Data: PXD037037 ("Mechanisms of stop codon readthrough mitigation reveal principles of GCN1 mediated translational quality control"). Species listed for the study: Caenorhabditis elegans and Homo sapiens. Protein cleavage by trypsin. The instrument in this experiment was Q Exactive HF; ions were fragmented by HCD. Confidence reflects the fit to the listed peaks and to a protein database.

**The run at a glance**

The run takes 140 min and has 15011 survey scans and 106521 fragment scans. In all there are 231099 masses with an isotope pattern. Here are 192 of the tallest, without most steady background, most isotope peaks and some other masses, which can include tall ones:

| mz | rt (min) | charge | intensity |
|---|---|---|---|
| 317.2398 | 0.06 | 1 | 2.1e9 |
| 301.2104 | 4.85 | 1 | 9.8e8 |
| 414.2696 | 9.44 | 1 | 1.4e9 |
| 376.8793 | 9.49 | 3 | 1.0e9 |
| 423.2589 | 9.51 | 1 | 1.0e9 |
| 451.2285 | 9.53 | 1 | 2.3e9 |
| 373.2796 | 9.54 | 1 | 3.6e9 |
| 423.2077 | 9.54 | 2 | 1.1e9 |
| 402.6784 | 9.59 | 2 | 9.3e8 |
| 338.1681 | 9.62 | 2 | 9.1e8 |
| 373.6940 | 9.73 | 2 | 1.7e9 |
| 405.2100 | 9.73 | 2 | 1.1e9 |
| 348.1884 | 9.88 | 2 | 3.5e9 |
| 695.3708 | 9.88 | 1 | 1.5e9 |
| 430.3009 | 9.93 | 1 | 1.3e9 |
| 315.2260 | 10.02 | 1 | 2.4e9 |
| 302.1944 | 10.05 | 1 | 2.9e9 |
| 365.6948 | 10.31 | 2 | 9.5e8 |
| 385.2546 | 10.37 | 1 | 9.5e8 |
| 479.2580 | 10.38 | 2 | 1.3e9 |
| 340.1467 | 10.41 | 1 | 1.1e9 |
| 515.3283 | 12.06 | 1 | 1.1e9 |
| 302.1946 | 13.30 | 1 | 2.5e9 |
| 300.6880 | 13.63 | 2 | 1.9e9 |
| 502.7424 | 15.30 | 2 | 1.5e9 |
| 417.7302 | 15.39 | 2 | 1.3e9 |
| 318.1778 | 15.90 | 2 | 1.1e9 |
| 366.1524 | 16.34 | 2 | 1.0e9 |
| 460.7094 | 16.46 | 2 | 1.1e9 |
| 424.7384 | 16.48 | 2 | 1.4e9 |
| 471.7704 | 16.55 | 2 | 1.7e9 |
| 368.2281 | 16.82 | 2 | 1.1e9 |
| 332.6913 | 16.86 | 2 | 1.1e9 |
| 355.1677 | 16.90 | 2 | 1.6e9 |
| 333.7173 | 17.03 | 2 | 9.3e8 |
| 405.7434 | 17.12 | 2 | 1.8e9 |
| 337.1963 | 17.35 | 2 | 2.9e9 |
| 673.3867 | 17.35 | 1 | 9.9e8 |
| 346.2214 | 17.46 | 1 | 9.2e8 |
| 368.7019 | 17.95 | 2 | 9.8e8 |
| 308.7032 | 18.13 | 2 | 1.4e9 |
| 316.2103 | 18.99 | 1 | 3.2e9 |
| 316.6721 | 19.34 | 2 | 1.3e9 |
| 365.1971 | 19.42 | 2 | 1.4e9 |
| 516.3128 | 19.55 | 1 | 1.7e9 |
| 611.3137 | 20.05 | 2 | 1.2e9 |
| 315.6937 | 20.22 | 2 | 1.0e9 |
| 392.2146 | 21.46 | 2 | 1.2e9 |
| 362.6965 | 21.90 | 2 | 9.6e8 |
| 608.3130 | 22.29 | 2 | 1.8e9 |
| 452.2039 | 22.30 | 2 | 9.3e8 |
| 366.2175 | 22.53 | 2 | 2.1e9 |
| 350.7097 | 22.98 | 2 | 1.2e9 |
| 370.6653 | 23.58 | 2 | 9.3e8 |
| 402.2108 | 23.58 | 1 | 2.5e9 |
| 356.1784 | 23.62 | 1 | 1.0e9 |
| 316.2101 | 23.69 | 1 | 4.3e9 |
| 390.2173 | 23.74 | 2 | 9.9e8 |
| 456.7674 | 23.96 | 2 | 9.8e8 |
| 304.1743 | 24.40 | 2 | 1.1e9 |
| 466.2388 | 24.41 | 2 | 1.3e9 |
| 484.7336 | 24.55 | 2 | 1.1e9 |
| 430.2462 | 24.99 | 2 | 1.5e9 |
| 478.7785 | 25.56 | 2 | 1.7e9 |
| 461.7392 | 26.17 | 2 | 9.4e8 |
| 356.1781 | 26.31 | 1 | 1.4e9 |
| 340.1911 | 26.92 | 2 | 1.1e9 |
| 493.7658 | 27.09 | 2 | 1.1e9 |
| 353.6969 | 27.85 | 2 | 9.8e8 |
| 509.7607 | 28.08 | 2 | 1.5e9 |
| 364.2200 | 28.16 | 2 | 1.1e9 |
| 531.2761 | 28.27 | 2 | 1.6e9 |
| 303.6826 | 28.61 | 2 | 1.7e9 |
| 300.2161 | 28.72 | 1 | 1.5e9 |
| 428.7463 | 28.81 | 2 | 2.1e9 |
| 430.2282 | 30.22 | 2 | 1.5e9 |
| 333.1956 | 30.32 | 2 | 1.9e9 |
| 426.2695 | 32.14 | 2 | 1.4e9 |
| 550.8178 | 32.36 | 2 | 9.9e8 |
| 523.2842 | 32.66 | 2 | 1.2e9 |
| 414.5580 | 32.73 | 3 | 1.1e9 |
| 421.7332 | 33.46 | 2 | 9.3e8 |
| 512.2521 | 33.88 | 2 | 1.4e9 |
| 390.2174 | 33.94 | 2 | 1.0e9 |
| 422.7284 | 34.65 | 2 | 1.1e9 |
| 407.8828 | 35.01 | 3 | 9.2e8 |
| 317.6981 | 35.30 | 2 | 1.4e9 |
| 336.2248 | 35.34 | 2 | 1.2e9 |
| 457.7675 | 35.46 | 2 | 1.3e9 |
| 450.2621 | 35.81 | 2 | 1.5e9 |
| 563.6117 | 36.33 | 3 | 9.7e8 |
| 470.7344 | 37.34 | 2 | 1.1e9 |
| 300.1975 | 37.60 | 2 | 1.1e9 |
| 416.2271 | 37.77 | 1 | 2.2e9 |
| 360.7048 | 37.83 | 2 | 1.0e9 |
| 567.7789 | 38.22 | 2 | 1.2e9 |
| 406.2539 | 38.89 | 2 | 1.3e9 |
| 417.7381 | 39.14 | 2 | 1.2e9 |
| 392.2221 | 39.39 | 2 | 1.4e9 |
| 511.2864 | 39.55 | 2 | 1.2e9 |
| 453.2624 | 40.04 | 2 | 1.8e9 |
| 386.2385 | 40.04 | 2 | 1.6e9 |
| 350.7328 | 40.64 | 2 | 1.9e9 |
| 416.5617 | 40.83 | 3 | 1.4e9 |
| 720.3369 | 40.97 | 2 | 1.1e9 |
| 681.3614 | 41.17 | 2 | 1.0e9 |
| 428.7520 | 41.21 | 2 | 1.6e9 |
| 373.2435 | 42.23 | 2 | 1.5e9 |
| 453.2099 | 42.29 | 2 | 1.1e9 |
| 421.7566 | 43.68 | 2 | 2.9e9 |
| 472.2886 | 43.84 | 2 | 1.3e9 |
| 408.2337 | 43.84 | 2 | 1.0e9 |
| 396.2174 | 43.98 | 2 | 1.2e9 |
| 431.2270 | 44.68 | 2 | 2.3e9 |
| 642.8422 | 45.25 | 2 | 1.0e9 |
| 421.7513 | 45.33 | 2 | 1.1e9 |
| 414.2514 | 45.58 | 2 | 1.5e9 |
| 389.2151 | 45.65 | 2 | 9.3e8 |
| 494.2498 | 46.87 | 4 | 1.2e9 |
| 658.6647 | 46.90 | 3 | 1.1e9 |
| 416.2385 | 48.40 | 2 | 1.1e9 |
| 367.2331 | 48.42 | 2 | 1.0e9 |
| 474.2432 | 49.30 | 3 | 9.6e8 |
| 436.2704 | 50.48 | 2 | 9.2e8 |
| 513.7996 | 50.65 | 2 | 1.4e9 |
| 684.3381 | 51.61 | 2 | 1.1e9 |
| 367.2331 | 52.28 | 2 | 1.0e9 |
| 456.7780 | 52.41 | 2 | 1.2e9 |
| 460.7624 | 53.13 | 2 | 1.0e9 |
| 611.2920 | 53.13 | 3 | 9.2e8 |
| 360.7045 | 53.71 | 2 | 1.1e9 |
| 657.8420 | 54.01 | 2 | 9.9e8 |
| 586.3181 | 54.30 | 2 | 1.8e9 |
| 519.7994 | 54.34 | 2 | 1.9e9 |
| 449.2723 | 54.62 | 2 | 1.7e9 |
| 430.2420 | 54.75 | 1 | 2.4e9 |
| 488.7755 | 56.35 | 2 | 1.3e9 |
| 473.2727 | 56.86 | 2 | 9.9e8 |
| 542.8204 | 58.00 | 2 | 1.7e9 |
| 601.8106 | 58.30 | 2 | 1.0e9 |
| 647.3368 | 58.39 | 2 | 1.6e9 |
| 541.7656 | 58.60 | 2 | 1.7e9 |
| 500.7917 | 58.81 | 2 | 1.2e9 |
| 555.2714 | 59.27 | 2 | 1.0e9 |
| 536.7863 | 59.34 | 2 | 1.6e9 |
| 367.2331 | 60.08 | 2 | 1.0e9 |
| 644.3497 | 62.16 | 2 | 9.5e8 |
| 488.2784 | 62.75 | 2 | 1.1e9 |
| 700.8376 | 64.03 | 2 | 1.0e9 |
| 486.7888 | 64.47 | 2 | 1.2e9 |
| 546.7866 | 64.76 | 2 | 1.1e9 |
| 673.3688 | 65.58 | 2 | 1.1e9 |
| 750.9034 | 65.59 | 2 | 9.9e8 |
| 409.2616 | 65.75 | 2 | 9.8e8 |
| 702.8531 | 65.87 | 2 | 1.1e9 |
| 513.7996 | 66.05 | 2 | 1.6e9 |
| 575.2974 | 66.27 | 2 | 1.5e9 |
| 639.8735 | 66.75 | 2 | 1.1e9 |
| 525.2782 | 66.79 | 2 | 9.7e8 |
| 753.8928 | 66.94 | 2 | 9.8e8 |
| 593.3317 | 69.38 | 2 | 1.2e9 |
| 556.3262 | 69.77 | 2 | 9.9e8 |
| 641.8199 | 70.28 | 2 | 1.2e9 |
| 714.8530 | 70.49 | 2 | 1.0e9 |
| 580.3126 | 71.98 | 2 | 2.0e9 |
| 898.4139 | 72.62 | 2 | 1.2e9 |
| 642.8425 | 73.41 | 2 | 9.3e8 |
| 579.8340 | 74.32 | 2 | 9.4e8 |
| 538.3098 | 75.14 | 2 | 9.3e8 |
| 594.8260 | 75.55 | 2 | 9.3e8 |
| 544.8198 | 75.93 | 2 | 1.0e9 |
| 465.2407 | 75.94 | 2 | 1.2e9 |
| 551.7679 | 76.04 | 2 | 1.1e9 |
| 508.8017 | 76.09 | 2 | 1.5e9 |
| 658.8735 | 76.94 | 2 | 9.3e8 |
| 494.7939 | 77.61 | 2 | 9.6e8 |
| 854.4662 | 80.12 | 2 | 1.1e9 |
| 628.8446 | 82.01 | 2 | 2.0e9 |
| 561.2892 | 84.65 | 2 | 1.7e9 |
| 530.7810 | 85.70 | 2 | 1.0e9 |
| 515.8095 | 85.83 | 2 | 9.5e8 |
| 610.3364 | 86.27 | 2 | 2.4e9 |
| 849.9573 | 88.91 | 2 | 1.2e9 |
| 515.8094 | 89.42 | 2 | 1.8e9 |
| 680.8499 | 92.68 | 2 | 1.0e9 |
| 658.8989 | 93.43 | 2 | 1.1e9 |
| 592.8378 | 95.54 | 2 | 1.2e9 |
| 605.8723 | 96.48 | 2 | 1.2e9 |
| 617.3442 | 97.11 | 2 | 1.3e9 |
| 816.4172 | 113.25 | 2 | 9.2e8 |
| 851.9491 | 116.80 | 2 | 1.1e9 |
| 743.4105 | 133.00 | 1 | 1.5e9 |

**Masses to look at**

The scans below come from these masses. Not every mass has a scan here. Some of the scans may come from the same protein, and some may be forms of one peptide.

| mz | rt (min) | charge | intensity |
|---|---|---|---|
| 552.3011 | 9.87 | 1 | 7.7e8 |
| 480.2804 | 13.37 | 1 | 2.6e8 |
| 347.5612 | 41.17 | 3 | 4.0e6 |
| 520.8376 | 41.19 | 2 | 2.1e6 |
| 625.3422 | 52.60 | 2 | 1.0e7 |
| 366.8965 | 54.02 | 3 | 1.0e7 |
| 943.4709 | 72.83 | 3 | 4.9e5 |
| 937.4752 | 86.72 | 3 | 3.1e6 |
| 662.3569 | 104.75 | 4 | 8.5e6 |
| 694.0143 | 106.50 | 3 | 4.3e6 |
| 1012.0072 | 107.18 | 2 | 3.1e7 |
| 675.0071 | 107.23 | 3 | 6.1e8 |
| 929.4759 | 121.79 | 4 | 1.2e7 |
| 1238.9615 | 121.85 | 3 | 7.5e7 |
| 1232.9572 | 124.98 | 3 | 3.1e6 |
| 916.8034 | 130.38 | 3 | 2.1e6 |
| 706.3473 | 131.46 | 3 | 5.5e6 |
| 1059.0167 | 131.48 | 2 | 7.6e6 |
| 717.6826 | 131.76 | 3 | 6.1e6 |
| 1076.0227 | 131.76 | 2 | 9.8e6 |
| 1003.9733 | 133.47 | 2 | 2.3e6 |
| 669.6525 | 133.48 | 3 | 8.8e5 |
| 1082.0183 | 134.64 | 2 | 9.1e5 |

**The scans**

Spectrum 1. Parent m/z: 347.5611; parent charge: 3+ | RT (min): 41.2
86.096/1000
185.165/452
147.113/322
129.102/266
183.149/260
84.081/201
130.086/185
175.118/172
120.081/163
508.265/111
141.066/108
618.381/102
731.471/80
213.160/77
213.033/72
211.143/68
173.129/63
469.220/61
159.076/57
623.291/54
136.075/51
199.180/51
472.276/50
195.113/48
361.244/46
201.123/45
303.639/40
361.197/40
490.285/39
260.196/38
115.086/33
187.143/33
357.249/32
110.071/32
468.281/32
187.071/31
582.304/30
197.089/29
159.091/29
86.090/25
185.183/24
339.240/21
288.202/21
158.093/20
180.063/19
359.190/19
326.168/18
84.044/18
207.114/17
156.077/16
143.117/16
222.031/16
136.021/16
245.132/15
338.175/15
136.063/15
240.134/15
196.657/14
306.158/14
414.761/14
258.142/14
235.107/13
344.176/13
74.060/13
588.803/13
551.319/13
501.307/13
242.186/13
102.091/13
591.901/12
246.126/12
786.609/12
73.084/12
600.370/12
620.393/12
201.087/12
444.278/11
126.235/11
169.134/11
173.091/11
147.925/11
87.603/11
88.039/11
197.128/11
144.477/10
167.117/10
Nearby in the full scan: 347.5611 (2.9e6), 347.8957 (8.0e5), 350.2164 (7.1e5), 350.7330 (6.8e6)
Plausible peptides:
1. LVPLKETIK, probability 99%
Protein: ATP synthase F(1) complex subunit beta, mitochondrial (ATP5F1B, P06576, Homo sapiens)
Identified fragments:
y(1): 147.113
y(1)²⁺: 74.060
y(2): 260.196
y(3): 361.244
y(4): 490.285
y(5): 618.381
y(6): 731.471
y(7)²⁺: 414.761
b(2): 213.160
y(1)-H2O: 129.102
y(1)-NH3: 130.086
y(2)-H2O: 242.186
y(4)-H2O: 472.276
y(5)-H2O: 600.370
a(2): 185.165
int(VP-CO): 169.134
int(PL-CO): 183.149
int(VP): 197.128
int(PL): 211.143
int(KE-H2O): 240.134
int(KE): 258.142
int(PLK): 339.240
int(KET): 359.190
int(PLKE): 468.281
E-H2O immonium: 84.044
K-NH3 immonium: 84.081
L/I immonium: 86.096

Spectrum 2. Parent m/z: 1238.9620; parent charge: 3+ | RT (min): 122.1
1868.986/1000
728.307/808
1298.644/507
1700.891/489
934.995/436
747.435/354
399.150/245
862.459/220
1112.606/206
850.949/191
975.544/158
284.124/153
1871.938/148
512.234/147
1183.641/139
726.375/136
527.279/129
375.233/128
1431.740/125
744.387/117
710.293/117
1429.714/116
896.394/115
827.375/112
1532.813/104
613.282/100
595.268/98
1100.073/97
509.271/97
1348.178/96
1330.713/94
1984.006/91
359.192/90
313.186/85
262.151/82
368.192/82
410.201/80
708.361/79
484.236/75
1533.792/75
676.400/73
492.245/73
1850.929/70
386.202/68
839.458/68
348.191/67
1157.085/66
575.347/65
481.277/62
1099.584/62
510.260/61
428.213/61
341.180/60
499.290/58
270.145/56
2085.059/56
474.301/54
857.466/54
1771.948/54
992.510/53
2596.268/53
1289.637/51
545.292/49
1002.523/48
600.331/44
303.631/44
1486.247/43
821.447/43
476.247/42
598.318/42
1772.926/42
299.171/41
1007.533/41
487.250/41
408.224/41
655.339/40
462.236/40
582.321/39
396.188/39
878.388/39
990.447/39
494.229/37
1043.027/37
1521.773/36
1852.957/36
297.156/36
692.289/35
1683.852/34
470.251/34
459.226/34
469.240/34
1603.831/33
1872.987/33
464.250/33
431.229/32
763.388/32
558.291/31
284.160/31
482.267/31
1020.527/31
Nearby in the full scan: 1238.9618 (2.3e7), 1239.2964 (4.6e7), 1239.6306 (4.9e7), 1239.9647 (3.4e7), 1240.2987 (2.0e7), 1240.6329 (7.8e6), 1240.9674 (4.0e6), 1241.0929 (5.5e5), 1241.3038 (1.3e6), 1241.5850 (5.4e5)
Plausible peptides:
1. GSITSVQAIYVPADDLTDPAPATTFAHLDATTVLSR, probability 99%
Protein: ATP synthase F(1) complex subunit beta, mitochondrial (ATP5F1B, P06576, Homo sapiens) (or a close relative)
Identified fragments:
y(2): 262.151
y(3): 375.233
y(4): 474.301
y(5): 575.347
y(6): 676.400
y(7): 747.435
y(8): 862.459
y(9): 975.544
y(10): 1112.606
y(11): 1183.641
y(12): 1330.713
y(13): 1431.740
y(14): 1532.813
y(15): 1603.831
y(16): 1700.891
y(16)²⁺: 850.949
y(17): 1771.948
y(18): 1868.986
y(18)²⁺: 934.995
y(19): 1984.006
y(19)²⁺: 992.510
y(20): 2085.059
y(20)²⁺: 1043.027
y(21)²⁺: 1099.584
y(22)²⁺: 1157.085
y(25): 2596.268
y(25)²⁺: 1298.644
y(26)²⁺: 1348.178
y(27)²⁺: 1429.714
y(28)²⁺: 1486.247
y(29)²⁺: 1521.773
b(4): 359.192
b(6): 545.292
b(8): 744.387
b(9): 857.466
b(10): 1020.527
y(16)-NH3: 1683.852
y(25)-H2O²⁺: 1289.637
b(4)-H2O: 341.180
b(5)-H2O: 428.213
b(6)-H2O: 527.279
b(7)-H2O: 655.339
b(8)-H2O: 726.375
b(9)-H2O: 839.458
b(10)-H2O: 1002.523
int(PAT): 270.145
int(PAD): 284.124
int(VQA): 299.171
int(QAI): 313.186
int(AIY): 348.191
int(SVQA): 386.202
int(PADD): 399.150
int(YVPA): 431.229
int(QAIY): 476.247
int(PADDL): 512.234
int(PADDLT): 613.282

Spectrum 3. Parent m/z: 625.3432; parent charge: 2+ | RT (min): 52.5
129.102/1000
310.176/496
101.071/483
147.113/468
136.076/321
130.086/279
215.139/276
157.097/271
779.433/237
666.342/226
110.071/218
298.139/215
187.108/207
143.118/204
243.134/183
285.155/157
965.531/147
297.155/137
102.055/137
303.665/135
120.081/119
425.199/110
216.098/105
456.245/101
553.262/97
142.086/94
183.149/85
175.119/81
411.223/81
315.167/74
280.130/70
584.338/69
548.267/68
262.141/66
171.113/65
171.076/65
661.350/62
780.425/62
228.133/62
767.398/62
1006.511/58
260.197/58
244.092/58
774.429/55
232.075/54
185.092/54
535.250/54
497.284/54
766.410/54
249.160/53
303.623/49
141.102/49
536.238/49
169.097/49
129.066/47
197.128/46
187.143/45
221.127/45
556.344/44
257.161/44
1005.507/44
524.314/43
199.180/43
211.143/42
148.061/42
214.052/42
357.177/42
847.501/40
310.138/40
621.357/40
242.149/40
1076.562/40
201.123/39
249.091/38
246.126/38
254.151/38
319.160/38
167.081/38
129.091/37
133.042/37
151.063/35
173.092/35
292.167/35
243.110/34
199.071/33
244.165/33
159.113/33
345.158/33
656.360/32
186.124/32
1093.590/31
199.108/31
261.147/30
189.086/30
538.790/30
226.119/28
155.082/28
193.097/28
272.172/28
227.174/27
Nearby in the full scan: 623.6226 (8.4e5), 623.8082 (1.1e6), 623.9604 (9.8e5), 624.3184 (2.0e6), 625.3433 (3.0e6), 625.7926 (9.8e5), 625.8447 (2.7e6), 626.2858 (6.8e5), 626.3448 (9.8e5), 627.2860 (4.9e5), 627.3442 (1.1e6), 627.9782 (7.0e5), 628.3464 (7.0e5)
Plausible peptides:
1. GVQK[Carboxymethyl]ILQDYK, probability 75%
2. something unlisted, probability 25%
Protein: ATP synthase F(1) complex subunit beta, mitochondrial (ATP5F1B, P06576, Homo sapiens) (or a close relative), if the peptide is right
Identified fragments:
y(1): 147.113
y(2): 310.176
y(3): 425.199
y(4): 553.262
y(5): 666.342
y(6): 779.433
y(7): 965.531
y(8): 1093.590
b(2): 157.097
b(3): 285.155
b(5): 584.338
y(1)-NH3: 130.086
y(2)-H2O: 292.167
y(4)-H2O: 535.250
y(4)-NH3: 536.238
y(8)-NH3: 1076.562
y(8)-NH3²⁺: 538.790
a(2): 129.102
a(3): 257.161
a(5): 556.344
int(IL-CO): 199.180
int(QD-CO): 216.098
int(IL): 227.174
int(VQ): 228.133
int(LQ): 242.149
int(QD): 244.092
int(QK[Carboxymethyl]): 315.167
int(LQD): 357.177
Q immonium: 101.071
Y immonium: 136.076

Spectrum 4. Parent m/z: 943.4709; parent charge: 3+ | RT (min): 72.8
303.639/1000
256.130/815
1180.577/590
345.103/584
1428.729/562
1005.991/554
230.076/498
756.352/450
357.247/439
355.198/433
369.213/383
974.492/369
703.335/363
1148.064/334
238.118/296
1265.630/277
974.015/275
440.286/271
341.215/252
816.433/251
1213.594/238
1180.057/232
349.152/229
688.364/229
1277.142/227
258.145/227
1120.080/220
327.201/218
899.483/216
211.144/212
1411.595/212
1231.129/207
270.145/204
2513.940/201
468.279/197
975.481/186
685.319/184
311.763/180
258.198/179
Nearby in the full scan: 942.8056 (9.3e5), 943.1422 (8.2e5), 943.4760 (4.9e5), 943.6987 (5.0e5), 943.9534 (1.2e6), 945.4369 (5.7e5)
Plausible peptides:
1. IPSAVGYQPTLATDM[Oxidation]GTMQERITTTK picked at isotope +2, probability 50%
2. IPSAVGYQPTLATDMGTM[Oxidation]QERITTTK picked at isotope +2, probability 10%
3. something unlisted, probability 40%
Protein: ATP synthase F(1) complex subunit beta, mitochondrial (ATP5F1B, P06576, Homo sapiens), if the peptide is right
Identified fragments (first sequence):
y(11): 1265.630
y(18)²⁺: 1005.991
y(21)²⁺: 1180.057
b(2): 211.144
b(4): 369.213
b(5): 468.279
b(7): 688.364
b(8): 816.433
y(21)-CH4SO²⁺: 1148.064
b(22)-NH3²⁺: 1180.577
a(4): 341.215
a(5): 440.286
int(PSA-H2O): 238.118
int(PSA): 256.130
int(SAV): 258.145
int(PSAV): 355.198

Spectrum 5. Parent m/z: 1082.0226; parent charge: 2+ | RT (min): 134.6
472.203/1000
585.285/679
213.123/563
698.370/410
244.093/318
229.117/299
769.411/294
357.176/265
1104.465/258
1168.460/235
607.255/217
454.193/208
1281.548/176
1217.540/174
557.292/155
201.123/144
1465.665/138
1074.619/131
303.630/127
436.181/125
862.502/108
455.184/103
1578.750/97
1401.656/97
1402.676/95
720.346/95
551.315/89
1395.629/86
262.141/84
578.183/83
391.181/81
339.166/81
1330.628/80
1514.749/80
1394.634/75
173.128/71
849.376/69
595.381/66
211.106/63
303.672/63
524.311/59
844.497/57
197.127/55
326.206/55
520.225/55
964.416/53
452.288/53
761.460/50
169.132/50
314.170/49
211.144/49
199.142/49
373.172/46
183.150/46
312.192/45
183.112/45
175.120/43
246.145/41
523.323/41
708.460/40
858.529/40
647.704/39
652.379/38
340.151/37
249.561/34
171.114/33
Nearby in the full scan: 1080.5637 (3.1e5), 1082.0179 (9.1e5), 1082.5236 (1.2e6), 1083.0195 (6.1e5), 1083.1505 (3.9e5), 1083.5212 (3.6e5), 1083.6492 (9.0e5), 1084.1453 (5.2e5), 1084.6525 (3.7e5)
Plausible peptides:
1. [Formyl]-SLQDIIAILGM[Oxidation]DELSEEDK, probability 90%
Protein: ATP synthase F(1) complex subunit beta, mitochondrial (ATP5F1B, P06576, Homo sapiens) (or a close relative)
Identified fragments:
y(2): 262.141
y(3): 391.181
y(4): 520.225
y(5): 607.255
y(6): 720.346
y(7): 849.376
y(8): 964.416
y(10): 1168.460
y(11): 1281.548
y(12): 1394.634
y(13): 1465.665
y(14): 1578.750
b(2): 229.117
b(3): 357.176
b(4): 472.203
b(5): 585.285
b(6): 698.370
b(7): 769.411
y(3)-H2O: 373.172
y(10)-CH4SO: 1104.465
y(12)-CH4SO: 1330.628
y(14)-CH4SO: 1514.749
b(2)-H2O: 211.106
b(3)-H2O: 339.166
b(3)-NH3: 340.151
b(4)-H2O: 454.193
b(4)-NH3: 455.184
a(2): 201.123
a(5): 557.292
int(LG): 171.114
int(QD): 244.093
y(12) M+1: 1395.629

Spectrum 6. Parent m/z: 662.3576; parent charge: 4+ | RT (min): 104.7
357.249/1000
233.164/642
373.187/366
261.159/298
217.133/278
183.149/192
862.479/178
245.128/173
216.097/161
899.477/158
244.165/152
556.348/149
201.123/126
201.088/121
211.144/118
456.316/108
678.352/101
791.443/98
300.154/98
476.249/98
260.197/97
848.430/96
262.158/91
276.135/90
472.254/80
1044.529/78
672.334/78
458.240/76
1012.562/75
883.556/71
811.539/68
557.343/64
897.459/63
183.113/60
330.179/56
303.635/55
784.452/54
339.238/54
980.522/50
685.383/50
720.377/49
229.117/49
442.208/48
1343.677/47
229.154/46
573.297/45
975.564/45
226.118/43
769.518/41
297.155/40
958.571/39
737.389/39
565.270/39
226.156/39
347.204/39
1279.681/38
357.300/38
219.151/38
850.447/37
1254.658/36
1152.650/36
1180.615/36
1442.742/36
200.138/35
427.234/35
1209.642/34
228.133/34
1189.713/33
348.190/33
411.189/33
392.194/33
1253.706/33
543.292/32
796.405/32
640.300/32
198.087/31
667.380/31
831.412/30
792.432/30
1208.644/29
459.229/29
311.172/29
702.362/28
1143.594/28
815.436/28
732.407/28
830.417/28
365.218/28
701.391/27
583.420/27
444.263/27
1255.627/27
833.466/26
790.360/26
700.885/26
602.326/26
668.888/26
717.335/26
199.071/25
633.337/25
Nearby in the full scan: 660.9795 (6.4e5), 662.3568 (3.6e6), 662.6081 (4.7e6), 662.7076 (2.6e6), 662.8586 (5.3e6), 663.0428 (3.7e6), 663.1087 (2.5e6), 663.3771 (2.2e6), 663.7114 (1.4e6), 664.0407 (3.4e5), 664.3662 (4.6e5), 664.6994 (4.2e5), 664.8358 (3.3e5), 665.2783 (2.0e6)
Plausible peptides:
1. FLSQPFQVAEVFTGHM[Oxidation]GK[Carbamidomethyl]LVPLK, probability 70%
2. something unlisted, probability 30%
Protein: ATP synthase F(1) complex subunit beta, mitochondrial (ATP5F1B, P06576, Homo sapiens), if the peptide is right
Identified fragments:
y(2): 260.197
y(3): 357.249
y(4): 456.316
y(7): 811.539
y(8): 958.571
y(10): 1152.650
y(11): 1253.706
y(12)²⁺: 700.885
b(2): 261.159
b(3): 348.190
b(4): 476.249
b(5): 573.297
b(6): 720.377
b(7): 848.430
b(21)³⁺: 796.405
y(3)-H2O: 339.238
y(12)-CH4SO²⁺: 668.888
b(3)-H2O: 330.179
b(4)-H2O: 458.240
b(4)-NH3: 459.229
b(6)-H2O: 702.362
b(7)-H2O: 830.417
b(7)-NH3: 831.412
a(2): 233.164
int(VAE): 300.154
int(QPF): 373.187
int(PFQV): 472.254
int(PFQVA): 543.292
int(PFQVAE): 672.334
y(12)²⁺ M+1: 701.391

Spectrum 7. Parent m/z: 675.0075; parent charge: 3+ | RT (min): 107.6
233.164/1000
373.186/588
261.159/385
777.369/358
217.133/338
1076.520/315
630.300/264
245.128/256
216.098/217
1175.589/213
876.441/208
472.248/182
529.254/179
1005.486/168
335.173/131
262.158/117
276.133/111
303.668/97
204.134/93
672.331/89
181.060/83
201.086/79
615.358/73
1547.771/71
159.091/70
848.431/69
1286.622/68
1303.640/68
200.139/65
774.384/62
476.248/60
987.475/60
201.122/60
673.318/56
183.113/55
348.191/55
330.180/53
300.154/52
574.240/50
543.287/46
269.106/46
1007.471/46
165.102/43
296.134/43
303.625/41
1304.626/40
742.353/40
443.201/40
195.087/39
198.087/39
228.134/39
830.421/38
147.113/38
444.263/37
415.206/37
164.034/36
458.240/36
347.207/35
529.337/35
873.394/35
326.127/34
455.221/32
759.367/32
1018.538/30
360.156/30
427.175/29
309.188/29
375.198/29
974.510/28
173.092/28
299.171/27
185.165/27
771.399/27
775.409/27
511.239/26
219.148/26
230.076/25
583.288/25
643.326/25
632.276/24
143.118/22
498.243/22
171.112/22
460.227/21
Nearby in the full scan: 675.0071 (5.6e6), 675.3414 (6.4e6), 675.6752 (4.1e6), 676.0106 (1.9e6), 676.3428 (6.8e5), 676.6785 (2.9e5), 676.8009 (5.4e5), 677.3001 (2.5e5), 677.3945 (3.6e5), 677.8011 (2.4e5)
Plausible peptides:
1. FLSQPFQVAEVFTGHMGK, probability 99%
Protein: ATP synthase F(1) complex subunit beta, mitochondrial (ATP5F1B, P06576, Homo sapiens)
Identified fragments:
y(1): 147.113
y(2): 204.134
y(3): 335.173
y(5): 529.254
y(6): 630.300
y(7): 777.369
y(8): 876.441
y(9): 1005.486
y(10): 1076.520
y(11): 1175.589
y(12): 1303.640
y(14): 1547.771
y(14)²⁺: 774.384
b(2): 261.159
b(3): 348.191
b(4): 476.248
b(7): 848.431
b(9): 1018.538
y(7)-H2O: 759.367
y(9)-H2O: 987.475
y(12)-NH3: 1286.622
y(12)-H2O²⁺: 643.326
b(3)-H2O: 330.180
b(4)-H2O: 458.240
b(7)-H2O: 830.421
a(2): 233.164
int(VA-CO): 143.118
int(VA): 171.112
int(AE-CO): 173.092
int(LS-H2O): 183.113
int(GH): 195.087
int(SQ-H2O): 198.087
int(QV-CO): 200.139
int(AE): 201.086
int(LS): 201.122
int(SQ): 216.098
int(PF-CO): 217.133
int(QV): 228.134
int(PF): 245.128
int(HM): 269.106
int(FQ): 276.133
int(TGH): 296.134
int(QVA): 299.171
int(VAE): 300.154
int(GHM): 326.127
int(QPF): 373.186
int(TGHM): 427.175
int(FTGH): 443.201
int(PFQVAE): 672.331

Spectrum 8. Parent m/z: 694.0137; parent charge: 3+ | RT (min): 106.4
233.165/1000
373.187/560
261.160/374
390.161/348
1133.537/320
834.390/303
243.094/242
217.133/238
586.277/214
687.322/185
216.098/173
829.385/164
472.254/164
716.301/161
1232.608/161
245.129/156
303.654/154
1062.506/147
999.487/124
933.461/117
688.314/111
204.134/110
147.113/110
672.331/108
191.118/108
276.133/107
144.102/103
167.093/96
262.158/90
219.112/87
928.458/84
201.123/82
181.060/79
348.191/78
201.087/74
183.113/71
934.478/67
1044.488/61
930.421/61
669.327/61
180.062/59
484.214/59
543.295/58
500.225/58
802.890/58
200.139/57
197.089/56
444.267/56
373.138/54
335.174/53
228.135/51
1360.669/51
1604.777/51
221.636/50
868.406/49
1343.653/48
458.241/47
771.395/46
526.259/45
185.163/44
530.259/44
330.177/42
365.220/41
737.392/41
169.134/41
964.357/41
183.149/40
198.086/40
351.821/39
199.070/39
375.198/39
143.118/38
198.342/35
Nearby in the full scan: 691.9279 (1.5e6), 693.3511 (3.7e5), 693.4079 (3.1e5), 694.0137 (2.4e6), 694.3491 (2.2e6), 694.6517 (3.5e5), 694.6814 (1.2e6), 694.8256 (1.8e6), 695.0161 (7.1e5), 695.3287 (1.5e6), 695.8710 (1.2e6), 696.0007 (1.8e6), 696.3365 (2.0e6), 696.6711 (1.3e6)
Against scan 7, this peptide measures about 57.02 Da heavier. The peaks in common include that scan's b(2), b(3), y(1), y(2) and y(3). Shifted by that mass: scan 7's y(5) to 586.277, y(6) to 687.322, y(7) to 834.390, y(8) to 933.461, y(9) to 1062.506.
Plausible peptides:
1. FLSQPFQVAEVFTGH[Carbamidomethyl]MGK, probability 75%
2. something unlisted, probability 25%
Protein: ATP synthase F(1) complex subunit beta, mitochondrial (ATP5F1B, P06576, Homo sapiens), if the peptide is right
Identified fragments:
y(1): 147.113
y(2): 204.134
y(3): 335.174
y(5): 586.277
y(6): 687.322
y(7): 834.390
y(8): 933.461
y(9): 1062.506
y(10): 1133.537
y(11): 1232.608
y(12): 1360.669
y(14): 1604.777
y(14)²⁺: 802.890
b(2): 261.160
b(3): 348.191
y(9)-H2O: 1044.488
y(12)-NH3: 1343.653
y(12)-NH3²⁺: 672.331
b(3)-H2O: 330.177
b(4)-H2O: 458.241
a(2): 233.165
int(LS-H2O): 183.113
int(SQ-H2O): 198.086
int(QV-CO): 200.139
int(AE): 201.087
int(LS): 201.123
int(SQ): 216.098
int(PF-CO): 217.133
int(QV): 228.135
int(PF): 245.129
int(FQ): 276.133
int(QPF): 373.187
int(PFQV): 472.254
int(FTGH[Carbamidomethyl]): 500.225
int(PFQVA): 543.295

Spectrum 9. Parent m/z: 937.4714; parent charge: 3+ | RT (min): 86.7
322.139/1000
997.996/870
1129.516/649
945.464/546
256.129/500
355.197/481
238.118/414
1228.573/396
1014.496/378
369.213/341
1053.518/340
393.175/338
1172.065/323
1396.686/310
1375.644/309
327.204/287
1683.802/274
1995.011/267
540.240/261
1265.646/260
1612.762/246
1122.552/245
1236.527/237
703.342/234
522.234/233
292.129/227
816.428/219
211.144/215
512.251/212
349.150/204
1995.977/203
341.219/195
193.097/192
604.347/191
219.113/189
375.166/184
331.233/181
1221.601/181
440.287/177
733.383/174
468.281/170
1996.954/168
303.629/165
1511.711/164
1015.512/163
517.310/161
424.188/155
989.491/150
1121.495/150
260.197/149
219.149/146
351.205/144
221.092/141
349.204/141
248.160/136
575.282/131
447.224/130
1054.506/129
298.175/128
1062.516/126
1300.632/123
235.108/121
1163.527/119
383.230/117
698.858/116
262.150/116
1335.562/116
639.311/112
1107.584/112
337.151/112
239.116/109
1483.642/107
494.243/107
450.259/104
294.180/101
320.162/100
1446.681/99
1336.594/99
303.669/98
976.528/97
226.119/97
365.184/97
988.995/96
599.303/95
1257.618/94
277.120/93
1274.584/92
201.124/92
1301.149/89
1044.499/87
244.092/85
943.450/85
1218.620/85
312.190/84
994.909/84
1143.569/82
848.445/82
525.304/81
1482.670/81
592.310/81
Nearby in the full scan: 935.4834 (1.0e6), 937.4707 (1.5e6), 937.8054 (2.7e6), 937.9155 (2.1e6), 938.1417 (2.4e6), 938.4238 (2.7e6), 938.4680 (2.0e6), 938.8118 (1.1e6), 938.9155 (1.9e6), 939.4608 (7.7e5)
Plausible peptides:
1. IPSAVGYQPTLATDMGTMQERITTTK, probability 99%
Protein: ATP synthase F(1) complex subunit beta, mitochondrial (ATP5F1B, P06576, Homo sapiens)
Identified fragments:
y(2): 248.160
y(3): 349.204
y(4): 450.259
y(8): 976.528
y(9): 1107.584
y(11): 1265.646
y(12): 1396.686
y(12)²⁺: 698.858
y(13): 1511.711
y(14): 1612.762
y(15): 1683.802
y(18): 1995.011
y(18)²⁺: 997.996
y(20)²⁺: 1143.569
y(21)²⁺: 1172.065
y(22)²⁺: 1221.601
y(24)²⁺: 1300.632
b(2): 211.144
b(3): 298.175
b(4): 369.213
b(5): 468.281
b(6): 525.304
b(8): 816.428
y(18)-H2O²⁺: 988.995
y(18)-NH3²⁺: 989.491
y(19)-NH3²⁺: 1053.518
b(4)-H2O: 351.205
a(4): 341.219
a(5): 440.287
int(PSA-H2O): 238.118
int(PSA): 256.129
int(PTL-H2O): 294.180
int(PTL): 312.190
int(VGY): 320.162
int(GYQ): 349.150
int(PSAV): 355.197
int(PTLA): 383.230
int(PSAVGY): 575.282
int(PTLATD): 599.303

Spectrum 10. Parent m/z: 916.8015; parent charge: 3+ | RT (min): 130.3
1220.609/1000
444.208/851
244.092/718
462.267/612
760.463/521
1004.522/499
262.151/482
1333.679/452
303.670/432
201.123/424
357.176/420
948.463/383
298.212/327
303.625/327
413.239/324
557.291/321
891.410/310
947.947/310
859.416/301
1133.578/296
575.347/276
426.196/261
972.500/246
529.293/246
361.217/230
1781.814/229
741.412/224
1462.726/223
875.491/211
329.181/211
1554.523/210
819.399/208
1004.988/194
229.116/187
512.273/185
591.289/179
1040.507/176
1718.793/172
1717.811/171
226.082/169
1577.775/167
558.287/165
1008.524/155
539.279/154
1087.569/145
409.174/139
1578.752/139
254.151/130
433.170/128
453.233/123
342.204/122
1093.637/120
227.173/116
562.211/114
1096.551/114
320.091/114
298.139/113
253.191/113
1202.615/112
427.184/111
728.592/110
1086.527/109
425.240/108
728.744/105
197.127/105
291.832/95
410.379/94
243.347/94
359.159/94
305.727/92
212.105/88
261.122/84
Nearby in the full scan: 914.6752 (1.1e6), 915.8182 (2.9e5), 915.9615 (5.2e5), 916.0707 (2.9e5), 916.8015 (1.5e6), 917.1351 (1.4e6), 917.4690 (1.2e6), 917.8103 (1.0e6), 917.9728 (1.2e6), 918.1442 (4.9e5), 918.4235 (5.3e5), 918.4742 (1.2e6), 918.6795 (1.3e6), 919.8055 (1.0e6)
Plausible peptides:
1. SLQDIIAILGM[Oxidation]DELSEEDK[Carbamidomethyl]LTVSR, probability 90%
Protein: ATP synthase F(1) complex subunit beta, mitochondrial (ATP5F1B, P06576, Homo sapiens) (or a close relative)
Identified fragments:
y(2): 262.151
y(3): 361.217
y(4): 462.267
y(5): 575.347
y(6): 760.463
y(7): 875.491
y(8): 1004.522
y(9): 1133.578
y(10): 1220.609
y(11): 1333.679
y(12): 1462.726
y(13): 1577.775
y(15): 1781.814
y(15)²⁺: 891.410
y(16)²⁺: 947.947
y(19)²⁺: 1096.551
b(2): 201.123
b(3): 329.181
b(4): 444.208
b(5): 557.291
b(7): 741.412
y(9)-H2O²⁺: 558.287
y(15)-CH4SO: 1717.811
y(15)-CH4SO²⁺: 859.416
b(4)-H2O: 426.196
b(4)-NH3: 427.184
b(5)-H2O: 539.279
a(5): 529.293
int(II): 227.173
int(DI): 229.116
int(QD): 244.092
int(IIA): 298.212
int(GM[Oxidation]D): 320.091
int(DII): 342.204
int(LQD): 357.176
int(DIIA): 413.239
int(LGM[Oxidation]D): 433.170

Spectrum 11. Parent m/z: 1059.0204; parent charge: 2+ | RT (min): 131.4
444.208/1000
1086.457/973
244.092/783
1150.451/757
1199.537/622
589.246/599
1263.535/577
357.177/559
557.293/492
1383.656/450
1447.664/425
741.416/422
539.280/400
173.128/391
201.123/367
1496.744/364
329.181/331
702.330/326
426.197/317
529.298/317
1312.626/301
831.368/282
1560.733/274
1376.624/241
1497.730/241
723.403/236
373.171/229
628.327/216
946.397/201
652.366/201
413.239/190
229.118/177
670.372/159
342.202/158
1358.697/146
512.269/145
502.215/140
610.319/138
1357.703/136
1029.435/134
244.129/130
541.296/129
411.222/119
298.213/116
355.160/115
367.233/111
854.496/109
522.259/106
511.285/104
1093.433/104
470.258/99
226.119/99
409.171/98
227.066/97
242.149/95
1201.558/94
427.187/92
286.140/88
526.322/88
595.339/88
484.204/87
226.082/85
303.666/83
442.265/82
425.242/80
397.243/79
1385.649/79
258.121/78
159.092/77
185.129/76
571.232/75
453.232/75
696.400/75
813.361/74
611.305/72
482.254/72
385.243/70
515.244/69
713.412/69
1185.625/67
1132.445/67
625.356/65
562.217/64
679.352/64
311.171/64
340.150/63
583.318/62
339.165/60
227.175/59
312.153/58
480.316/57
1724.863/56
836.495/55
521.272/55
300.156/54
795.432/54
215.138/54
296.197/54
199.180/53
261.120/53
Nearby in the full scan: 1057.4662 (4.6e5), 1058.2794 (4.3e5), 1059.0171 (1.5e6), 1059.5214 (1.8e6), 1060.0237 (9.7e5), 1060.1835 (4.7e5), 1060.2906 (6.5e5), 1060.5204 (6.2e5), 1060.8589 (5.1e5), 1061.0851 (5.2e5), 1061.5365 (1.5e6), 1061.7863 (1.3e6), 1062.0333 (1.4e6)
Compared with scan 10, the neutral mass is about 631.36 Da lighter. Recurring here: scan 10's b(2), b(3), b(4), b(5) and b(7). Shifted by that mass: that scan's y(7) to 244.129 (y(2) here), y(8) to 373.171 (y(3) here), y(9) to 502.215 (y(4) here), y(10) to 589.246 (y(5) here), y(11) to 702.330 (y(6) here).
Plausible peptides:
1. SLQDIIAILGM[Oxidation]DELSEED[Dehydrated]K, probability 90%
Protein: ATP synthase F(1) complex subunit beta, mitochondrial (ATP5F1B, P06576, Homo sapiens) (or a close relative)
Identified fragments:
y(2): 244.129
y(3): 373.171
y(4): 502.215
y(5): 589.246
y(6): 702.330
y(7): 831.368
y(8): 946.397
y(9): 1093.433
y(10): 1150.451
y(11): 1263.535
y(12): 1376.624
y(13): 1447.664
y(14): 1560.733
b(2): 201.123
b(3): 329.181
b(4): 444.208
b(5): 557.293
b(6): 670.372
b(7): 741.416
b(8): 854.496
y(2)-H2O: 226.119
y(3)-H2O: 355.160
y(4)-H2O: 484.204
y(5)-H2O: 571.232
y(7)-H2O: 813.361
y(9)-CH4SO: 1029.435
y(10)-CH4SO: 1086.457
y(10)-H2O: 1132.445
y(11)-CH4SO: 1199.537
y(12)-CH4SO: 1312.626
y(13)-CH4SO: 1383.656
y(14)-CH4SO: 1496.744
y(16)-CH4SO: 1724.863
b(3)-H2O: 311.171
b(3)-NH3: 312.153
b(4)-H2O: 426.197
b(4)-NH3: 427.187
b(5)-H2O: 539.280
b(6)-H2O: 652.366
b(7)-H2O: 723.403
b(8)-H2O: 836.495
a(2): 173.128
a(5): 529.298
int(IA): 185.129
int(II-CO): 199.180
int(ED[Dehydrated]): 227.066
int(II): 227.175
int(DI): 229.118
int(LQ): 242.149
int(QD): 244.092
int(IIA): 298.213
int(DII): 342.202
int(LQD): 357.177
int(DIIA): 413.239
int(LQDI): 470.258

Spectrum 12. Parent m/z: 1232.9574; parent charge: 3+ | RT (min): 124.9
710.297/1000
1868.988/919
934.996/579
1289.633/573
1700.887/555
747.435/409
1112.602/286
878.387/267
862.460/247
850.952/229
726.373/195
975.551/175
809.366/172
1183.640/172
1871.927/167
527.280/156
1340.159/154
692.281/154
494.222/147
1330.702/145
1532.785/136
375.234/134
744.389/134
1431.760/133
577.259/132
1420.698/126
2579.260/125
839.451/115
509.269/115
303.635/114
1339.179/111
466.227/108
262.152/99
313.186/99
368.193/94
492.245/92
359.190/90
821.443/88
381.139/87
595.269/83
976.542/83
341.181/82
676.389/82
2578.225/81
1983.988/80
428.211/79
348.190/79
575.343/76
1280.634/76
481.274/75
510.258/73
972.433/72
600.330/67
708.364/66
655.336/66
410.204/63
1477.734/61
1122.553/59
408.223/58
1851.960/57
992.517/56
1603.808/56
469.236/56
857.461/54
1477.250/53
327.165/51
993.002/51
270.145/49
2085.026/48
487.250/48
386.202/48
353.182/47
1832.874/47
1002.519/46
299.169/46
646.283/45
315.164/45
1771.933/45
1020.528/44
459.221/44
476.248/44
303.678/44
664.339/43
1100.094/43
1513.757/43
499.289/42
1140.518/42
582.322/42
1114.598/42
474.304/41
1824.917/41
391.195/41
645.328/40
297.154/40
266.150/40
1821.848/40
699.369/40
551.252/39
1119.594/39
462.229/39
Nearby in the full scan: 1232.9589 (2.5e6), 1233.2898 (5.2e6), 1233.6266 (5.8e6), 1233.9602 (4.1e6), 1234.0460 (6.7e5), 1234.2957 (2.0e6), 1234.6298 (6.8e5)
Plausible peptides:
1. GSITSVQAIYVPAD[Dehydrated]DLTDPAPATTFAHLDATTVLSR, probability 40%
2. GSITSVQAIYVPADD[Dehydrated]LTDPAPATTFAHLDATTVLSR, probability 40%
3. GSITSVQAIYVPADDLT[Dehydrated]DPAPATTFAHLDATTVLSR, probability 5%
4. something unlisted, probability 15%
Protein: ATP synthase F(1) complex subunit beta, mitochondrial (ATP5F1B, P06576, Homo sapiens) (or a close relative)
Identified fragments (first sequence):
y(2): 262.152
y(3): 375.234
y(4): 474.304
y(5): 575.343
y(6): 676.389
y(7): 747.435
y(8): 862.460
y(9): 975.551
y(10): 1112.602
y(11): 1183.640
y(12): 1330.702
y(13): 1431.760
y(14): 1532.785
y(16): 1700.887
y(16)²⁺: 850.952
y(17): 1771.933
y(18): 1868.988
y(18)²⁺: 934.996
y(19): 1983.988
y(19)²⁺: 992.517
y(20): 2085.026
y(25)²⁺: 1289.633
y(26)²⁺: 1339.179
y(27)²⁺: 1420.698
y(28)²⁺: 1477.250
b(4): 359.190
b(8): 744.389
b(9): 857.461
b(10): 1020.528
b(11): 1119.594
y(18)-NH3: 1851.960
y(25)-H2O²⁺: 1280.634
b(4)-H2O: 341.181
b(5)-H2O: 428.211
b(6)-H2O: 527.280
b(7)-H2O: 655.336
b(8)-H2O: 726.373
b(9)-H2O: 839.451
b(10)-H2O: 1002.519
b(32)-NH3²⁺: 1603.808
int(PAP): 266.150
int(PAT): 270.145
int(SVQ-H2O): 297.154
int(VQA): 299.169
int(QAI): 313.186
int(SVQ): 315.164
int(AIY): 348.190
int(PAD[Dehydrated]D): 381.139
int(SVQA): 386.202
int(QAIY): 476.248
int(PAD[Dehydrated]DL): 494.222
int(PAD[Dehydrated]DLT): 595.269

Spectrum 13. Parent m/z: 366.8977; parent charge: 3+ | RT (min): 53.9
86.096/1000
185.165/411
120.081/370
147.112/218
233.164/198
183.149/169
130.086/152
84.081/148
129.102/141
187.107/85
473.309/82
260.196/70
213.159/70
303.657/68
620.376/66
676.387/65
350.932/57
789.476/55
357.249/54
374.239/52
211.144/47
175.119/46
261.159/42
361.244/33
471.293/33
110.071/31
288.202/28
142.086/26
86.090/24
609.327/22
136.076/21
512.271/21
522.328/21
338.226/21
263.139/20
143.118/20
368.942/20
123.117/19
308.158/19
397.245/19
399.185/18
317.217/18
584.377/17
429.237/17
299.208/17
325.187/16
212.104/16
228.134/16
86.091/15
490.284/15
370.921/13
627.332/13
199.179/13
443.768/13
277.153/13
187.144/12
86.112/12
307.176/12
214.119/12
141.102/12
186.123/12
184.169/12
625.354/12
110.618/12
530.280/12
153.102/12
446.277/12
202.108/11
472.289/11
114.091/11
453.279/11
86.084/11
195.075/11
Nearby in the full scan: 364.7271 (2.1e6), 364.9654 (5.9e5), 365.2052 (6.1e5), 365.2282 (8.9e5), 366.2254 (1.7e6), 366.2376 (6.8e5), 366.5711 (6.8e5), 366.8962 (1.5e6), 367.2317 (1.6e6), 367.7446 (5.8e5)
Relative to scan 1, the neutral mass is about 58.01 Da heavier. Recurring here: scan 1's b(2), y(1), y(2), y(3) and y(4). Shifted by that mass, divided by the ion's charge: that scan's y(5) to 676.387, y(6) to 789.476, y(7)²⁺ to 443.768.
Plausible peptides:
1. LVPLK[Carboxymethyl]ETIK, probability 70%
2. something unlisted, probability 30%
Protein: ATP synthase F(1) complex subunit beta, mitochondrial (ATP5F1B, P06576, Homo sapiens), if the peptide is right
Identified fragments:
y(1): 147.112
y(2): 260.196
y(3): 361.244
y(4): 490.284
y(5): 676.387
y(6): 789.476
y(7)²⁺: 443.768
b(2): 213.159
y(1)-H2O: 129.102
y(1)-NH3: 130.086
a(2): 185.165
int(PL-CO): 183.149
int(PL): 211.144
int(PLK[Carboxymethyl]): 397.245
int(LK[Carboxymethyl]E): 429.237
int(LK[Carboxymethyl]ET): 530.280
int(PLK[Carboxymethyl]ET): 627.332
K-NH3 immonium: 84.081
L/I immonium: 86.096

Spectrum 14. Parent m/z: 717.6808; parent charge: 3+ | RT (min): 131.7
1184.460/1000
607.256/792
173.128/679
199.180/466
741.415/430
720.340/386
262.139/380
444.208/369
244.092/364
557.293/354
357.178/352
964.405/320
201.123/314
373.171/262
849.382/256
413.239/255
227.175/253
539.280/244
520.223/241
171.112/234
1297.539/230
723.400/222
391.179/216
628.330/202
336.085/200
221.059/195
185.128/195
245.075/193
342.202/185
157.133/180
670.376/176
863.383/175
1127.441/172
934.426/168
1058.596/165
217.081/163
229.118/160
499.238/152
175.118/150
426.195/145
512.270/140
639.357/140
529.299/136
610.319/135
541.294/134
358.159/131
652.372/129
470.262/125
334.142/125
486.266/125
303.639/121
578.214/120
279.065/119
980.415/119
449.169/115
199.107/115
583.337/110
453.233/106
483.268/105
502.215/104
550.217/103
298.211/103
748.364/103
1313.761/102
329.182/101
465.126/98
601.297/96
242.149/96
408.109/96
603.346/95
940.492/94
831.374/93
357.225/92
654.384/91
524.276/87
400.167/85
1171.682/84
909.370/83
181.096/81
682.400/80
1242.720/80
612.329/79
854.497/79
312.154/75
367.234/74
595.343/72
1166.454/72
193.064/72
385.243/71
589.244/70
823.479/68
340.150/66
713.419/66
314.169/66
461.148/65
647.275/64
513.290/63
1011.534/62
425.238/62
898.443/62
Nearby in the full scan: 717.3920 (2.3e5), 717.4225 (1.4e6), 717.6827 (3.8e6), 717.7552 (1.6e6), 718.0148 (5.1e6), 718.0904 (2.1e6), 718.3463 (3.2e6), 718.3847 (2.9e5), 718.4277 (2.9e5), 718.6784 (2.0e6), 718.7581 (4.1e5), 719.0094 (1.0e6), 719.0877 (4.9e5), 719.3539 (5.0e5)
Relative to scan 5, the neutral mass is about 12.01 Da lighter. Shared peaks include that scan's y(2), y(3), y(4), y(5), y(6), y(7) and y(8).
Plausible peptides:
1. SLQDIIAILGM[Dioxidation]DELSEEDK, probability 90%
Protein: ATP synthase F(1) complex subunit beta, mitochondrial (ATP5F1B, P06576, Homo sapiens) (or a close relative)
Identified fragments:
y(2): 262.139
y(3): 391.179
y(4): 520.223
y(5): 607.256
y(6): 720.340
y(7): 849.382
y(8): 964.405
y(9): 1127.441
y(10): 1184.460
y(11): 1297.539
b(2): 201.123
b(3): 329.182
b(4): 444.208
b(5): 557.293
b(6): 670.376
b(7): 741.415
b(8): 854.497
y(3)-H2O: 373.171
y(4)-H2O: 502.215
y(5)-H2O: 589.244
y(7)-H2O: 831.374
y(10)-H2O: 1166.454
b(3)-NH3: 312.154
b(4)-H2O: 426.195
b(5)-H2O: 539.280
b(6)-H2O: 652.372
b(7)-H2O: 723.400
a(2): 173.128
a(5): 529.299
a(7): 713.419
int(IA-CO): 157.133
int(LG): 171.112
int(IA): 185.128
int(GM[Dioxidation]-CO): 193.064
int(II-CO): 199.180
int(SE): 217.081
int(GM[Dioxidation]): 221.059
int(II): 227.175
int(DI): 229.118
int(LQ): 242.149
int(QD): 244.092
int(DE): 245.075
int(M[Dioxidation]D): 279.065
int(IIA): 298.211
int(LGM[Dioxidation]): 334.142
int(GM[Dioxidation]D): 336.085
int(DEL-H2O): 340.150
int(DII): 342.202
int(LQD): 357.178
int(DEL): 358.159
int(M[Dioxidation]DE): 408.109
int(DIIA): 413.239
int(LGM[Dioxidation]D): 449.169
int(SEED): 461.148
int(GM[Dioxidation]DE): 465.126
int(LQDI): 470.262

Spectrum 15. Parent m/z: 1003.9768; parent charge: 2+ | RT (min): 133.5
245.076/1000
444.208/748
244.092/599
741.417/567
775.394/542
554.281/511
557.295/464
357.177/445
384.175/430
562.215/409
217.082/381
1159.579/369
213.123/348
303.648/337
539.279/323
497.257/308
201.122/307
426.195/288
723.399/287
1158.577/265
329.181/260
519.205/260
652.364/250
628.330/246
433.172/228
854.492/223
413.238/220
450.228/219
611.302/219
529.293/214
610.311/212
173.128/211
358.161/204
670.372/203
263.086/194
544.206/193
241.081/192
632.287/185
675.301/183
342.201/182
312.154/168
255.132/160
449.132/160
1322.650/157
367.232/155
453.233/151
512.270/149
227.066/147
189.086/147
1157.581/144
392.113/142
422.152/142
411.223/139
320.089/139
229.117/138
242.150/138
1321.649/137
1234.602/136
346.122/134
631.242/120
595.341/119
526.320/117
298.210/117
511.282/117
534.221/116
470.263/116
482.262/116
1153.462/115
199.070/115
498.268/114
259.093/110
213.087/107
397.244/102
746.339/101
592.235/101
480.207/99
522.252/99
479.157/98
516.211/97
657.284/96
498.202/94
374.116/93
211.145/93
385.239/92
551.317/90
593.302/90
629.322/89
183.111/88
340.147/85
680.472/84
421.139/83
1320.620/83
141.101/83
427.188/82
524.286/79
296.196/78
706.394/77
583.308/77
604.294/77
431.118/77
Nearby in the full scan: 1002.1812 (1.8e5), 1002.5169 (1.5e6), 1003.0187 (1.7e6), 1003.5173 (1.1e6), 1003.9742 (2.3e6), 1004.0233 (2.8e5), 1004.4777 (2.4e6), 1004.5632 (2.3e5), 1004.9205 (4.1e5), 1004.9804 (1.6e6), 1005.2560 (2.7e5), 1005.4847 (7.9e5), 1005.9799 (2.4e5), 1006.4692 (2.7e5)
Compared with scan 10, this peptide measures about 741.44 Da lighter. Recurring here: scan 10's b(2), b(3), b(4), b(5) and b(7). Moved by the same mass: that scan's y(8) to 263.086 (y(2) here), y(10) to 479.157 (y(4) here), y(11) to 592.235 (y(5) here).
Plausible peptides:
1. SLQDIIAILGM[Oxidation]DELSEED, probability 99%
Protein: ATP synthase F(1) complex subunit beta, mitochondrial (ATP5F1B, P06576, Homo sapiens) (or a close relative)
Identified fragments:
y(2): 263.086
y(4): 479.157
y(5): 592.235
y(10): 1153.462
b(2): 201.122
b(3): 329.181
b(4): 444.208
b(5): 557.295
b(6): 670.372
b(7): 741.417
b(8): 854.492
y(2)-H2O: 245.076
y(3)-H2O: 374.116
b(2)-H2O: 183.111
b(3)-NH3: 312.154
b(4)-H2O: 426.195
b(4)-NH3: 427.188
b(5)-H2O: 539.279
b(6)-H2O: 652.364
b(7)-H2O: 723.399
a(2): 173.128
a(5): 529.293
int(IIA): 298.210
int(GM[Oxidation]D): 320.089
int(DEL-H2O): 340.147
int(DII): 342.201
int(SEE): 346.122
int(LQD): 357.177
int(DEL): 358.161
int(M[Oxidation]DE): 392.113
int(DIIA): 413.238
int(LGM[Oxidation]D): 433.172
int(GM[Oxidation]DE): 449.132

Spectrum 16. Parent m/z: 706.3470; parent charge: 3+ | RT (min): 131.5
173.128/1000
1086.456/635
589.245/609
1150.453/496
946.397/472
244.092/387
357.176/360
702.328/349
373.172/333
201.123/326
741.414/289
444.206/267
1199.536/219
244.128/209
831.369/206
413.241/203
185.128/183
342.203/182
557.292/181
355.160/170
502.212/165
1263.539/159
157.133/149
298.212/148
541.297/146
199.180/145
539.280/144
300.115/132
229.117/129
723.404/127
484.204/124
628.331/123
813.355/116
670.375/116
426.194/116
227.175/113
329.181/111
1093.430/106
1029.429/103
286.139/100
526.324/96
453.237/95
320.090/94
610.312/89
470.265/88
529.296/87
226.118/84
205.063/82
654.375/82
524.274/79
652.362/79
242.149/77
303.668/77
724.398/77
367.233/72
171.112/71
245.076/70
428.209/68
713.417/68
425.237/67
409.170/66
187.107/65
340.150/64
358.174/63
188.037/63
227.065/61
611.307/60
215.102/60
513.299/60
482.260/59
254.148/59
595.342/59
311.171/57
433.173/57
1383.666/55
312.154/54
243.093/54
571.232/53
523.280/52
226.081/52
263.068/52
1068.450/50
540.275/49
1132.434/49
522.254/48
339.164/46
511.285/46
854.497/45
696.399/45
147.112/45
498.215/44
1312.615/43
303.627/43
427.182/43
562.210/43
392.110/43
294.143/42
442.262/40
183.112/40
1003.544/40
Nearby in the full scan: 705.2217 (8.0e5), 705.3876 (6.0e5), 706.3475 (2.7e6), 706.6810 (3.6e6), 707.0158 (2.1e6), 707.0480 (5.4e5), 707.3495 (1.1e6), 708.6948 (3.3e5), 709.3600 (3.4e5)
Same neutral mass as scan 11, at another charge and at about the same time. Shared peaks include that scan's y(4), y(5), y(6), y(7), y(8), y(9), y(10) and y(11).
Plausible peptides:
1. SLQDIIAILGM[Oxidation]DELSEED[Dehydrated]K, probability 90%
Protein: ATP synthase F(1) complex subunit beta, mitochondrial (ATP5F1B, P06576, Homo sapiens) (or a close relative)
Identified fragments:
y(1): 147.112
y(2): 244.128
y(3): 373.172
y(4): 502.212
y(5): 589.245
y(6): 702.328
y(7): 831.369
y(8): 946.397
y(9): 1093.430
y(10): 1150.453
y(11): 1263.539
b(2): 201.123
b(3): 329.181
b(4): 444.206
b(5): 557.292
b(6): 670.375
b(7): 741.414
b(8): 854.497
y(2)-H2O: 226.118
y(3)-H2O: 355.160
y(4)-H2O: 484.204
y(5)-H2O: 571.232
y(7)-H2O: 813.355
y(9)-CH4SO: 1029.429
y(10)-CH4SO: 1086.456
y(10)-H2O: 1132.434
y(11)-CH4SO: 1199.536
y(12)-CH4SO: 1312.615
y(13)-CH4SO: 1383.666
b(2)-H2O: 183.112
b(3)-H2O: 311.171
b(3)-NH3: 312.154
b(4)-H2O: 426.194
b(4)-NH3: 427.182
b(5)-H2O: 539.280
b(6)-H2O: 652.362
b(7)-H2O: 723.404
a(2): 173.128
a(5): 529.296
a(7): 713.417
int(IA-CO): 157.133
int(LG): 171.112
int(IA): 185.128
int(II-CO): 199.180
int(GM[Oxidation]): 205.063
int(ED[Dehydrated]): 227.065
int(II): 227.175
int(DI): 229.117
int(LQ): 242.149
int(QD): 244.092
int(DE): 245.076
int(M[Oxidation]D): 263.068
int(IIA): 298.212
int(GM[Oxidation]D): 320.090
int(DII): 342.203
int(LQD): 357.176
int(M[Oxidation]DE): 392.110
int(DIIA): 413.241
int(LGM[Oxidation]D): 433.173

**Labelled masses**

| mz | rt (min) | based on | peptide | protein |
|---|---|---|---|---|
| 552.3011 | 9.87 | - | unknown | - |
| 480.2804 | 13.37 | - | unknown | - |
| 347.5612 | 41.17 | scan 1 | LVPLKETIK | ATP5F1B |
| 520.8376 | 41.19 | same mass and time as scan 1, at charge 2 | LVPLKETIK | ATP5F1B |
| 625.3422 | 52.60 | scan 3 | GVQK[Carboxymethyl]ILQDYK (uncertain) | ATP5F1B (or a close relative), if the peptide is right |
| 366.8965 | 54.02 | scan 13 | LVPLK[Carboxymethyl]ETIK (uncertain) | ATP5F1B, if the peptide is right |
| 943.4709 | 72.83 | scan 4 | IPSAVGYQPTLATDM[Oxidation]GTMQERITTTK picked at isotope +2 (uncertain) | ATP5F1B, if the peptide is right |
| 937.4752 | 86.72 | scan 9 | IPSAVGYQPTLATDMGTMQERITTTK | ATP5F1B |
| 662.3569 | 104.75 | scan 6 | FLSQPFQVAEVFTGHM[Oxidation]GK[Carbamidomethyl]LVPLK (uncertain) | ATP5F1B, if the peptide is right |
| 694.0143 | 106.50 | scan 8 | FLSQPFQVAEVFTGH[Carbamidomethyl]MGK (uncertain) | ATP5F1B, if the peptide is right |
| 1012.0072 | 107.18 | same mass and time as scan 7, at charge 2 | FLSQPFQVAEVFTGHMGK | ATP5F1B |
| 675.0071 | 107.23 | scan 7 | FLSQPFQVAEVFTGHMGK | ATP5F1B |
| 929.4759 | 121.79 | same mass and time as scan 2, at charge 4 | GSITSVQAIYVPADDLTDPAPATTFAHLDATTVLSR | ATP5F1B (or a close relative) |
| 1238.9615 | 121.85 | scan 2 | GSITSVQAIYVPADDLTDPAPATTFAHLDATTVLSR | ATP5F1B (or a close relative) |
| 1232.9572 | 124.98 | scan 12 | GSITSVQAIYVPAD[Dehydrated]DLTDPAPATTFAHLDATTVLSR (site uncertain) | ATP5F1B (or a close relative) |
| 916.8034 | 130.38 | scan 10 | SLQDIIAILGM[Oxidation]DELSEEDK[Carbamidomethyl]LTVSR | ATP5F1B (or a close relative) |
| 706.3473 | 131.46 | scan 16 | SLQDIIAILGM[Oxidation]DELSEED[Dehydrated]K | ATP5F1B (or a close relative) |
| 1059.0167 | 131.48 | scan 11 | SLQDIIAILGM[Oxidation]DELSEED[Dehydrated]K | ATP5F1B (or a close relative) |
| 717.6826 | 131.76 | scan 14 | SLQDIIAILGM[Dioxidation]DELSEEDK | ATP5F1B (or a close relative) |
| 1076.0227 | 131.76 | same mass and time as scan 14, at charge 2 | SLQDIIAILGM[Dioxidation]DELSEEDK | ATP5F1B (or a close relative) |
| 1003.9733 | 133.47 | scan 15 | SLQDIIAILGM[Oxidation]DELSEED | ATP5F1B (or a close relative) |
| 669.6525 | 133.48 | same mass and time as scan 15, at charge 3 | SLQDIIAILGM[Oxidation]DELSEED | ATP5F1B (or a close relative) |
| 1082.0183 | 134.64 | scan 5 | [Formyl]-SLQDIIAILGM[Oxidation]DELSEEDK | ATP5F1B (or a close relative) |

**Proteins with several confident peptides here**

- Scans 1, 2, 5, 7, 9, 10, 11, 12, 14, 15 and 16: 7 peptides of ATP synthase F(1) complex subunit beta, mitochondrial (ATP5F1B, P06576, Homo sapiens). These scans cover residues 325-350, 352-387, 433-456 and 463-489 of its 529 residues. 4 of the peptides could also come from a close relative. Scans 3, 4, 6, 8 and 13 may belong here too.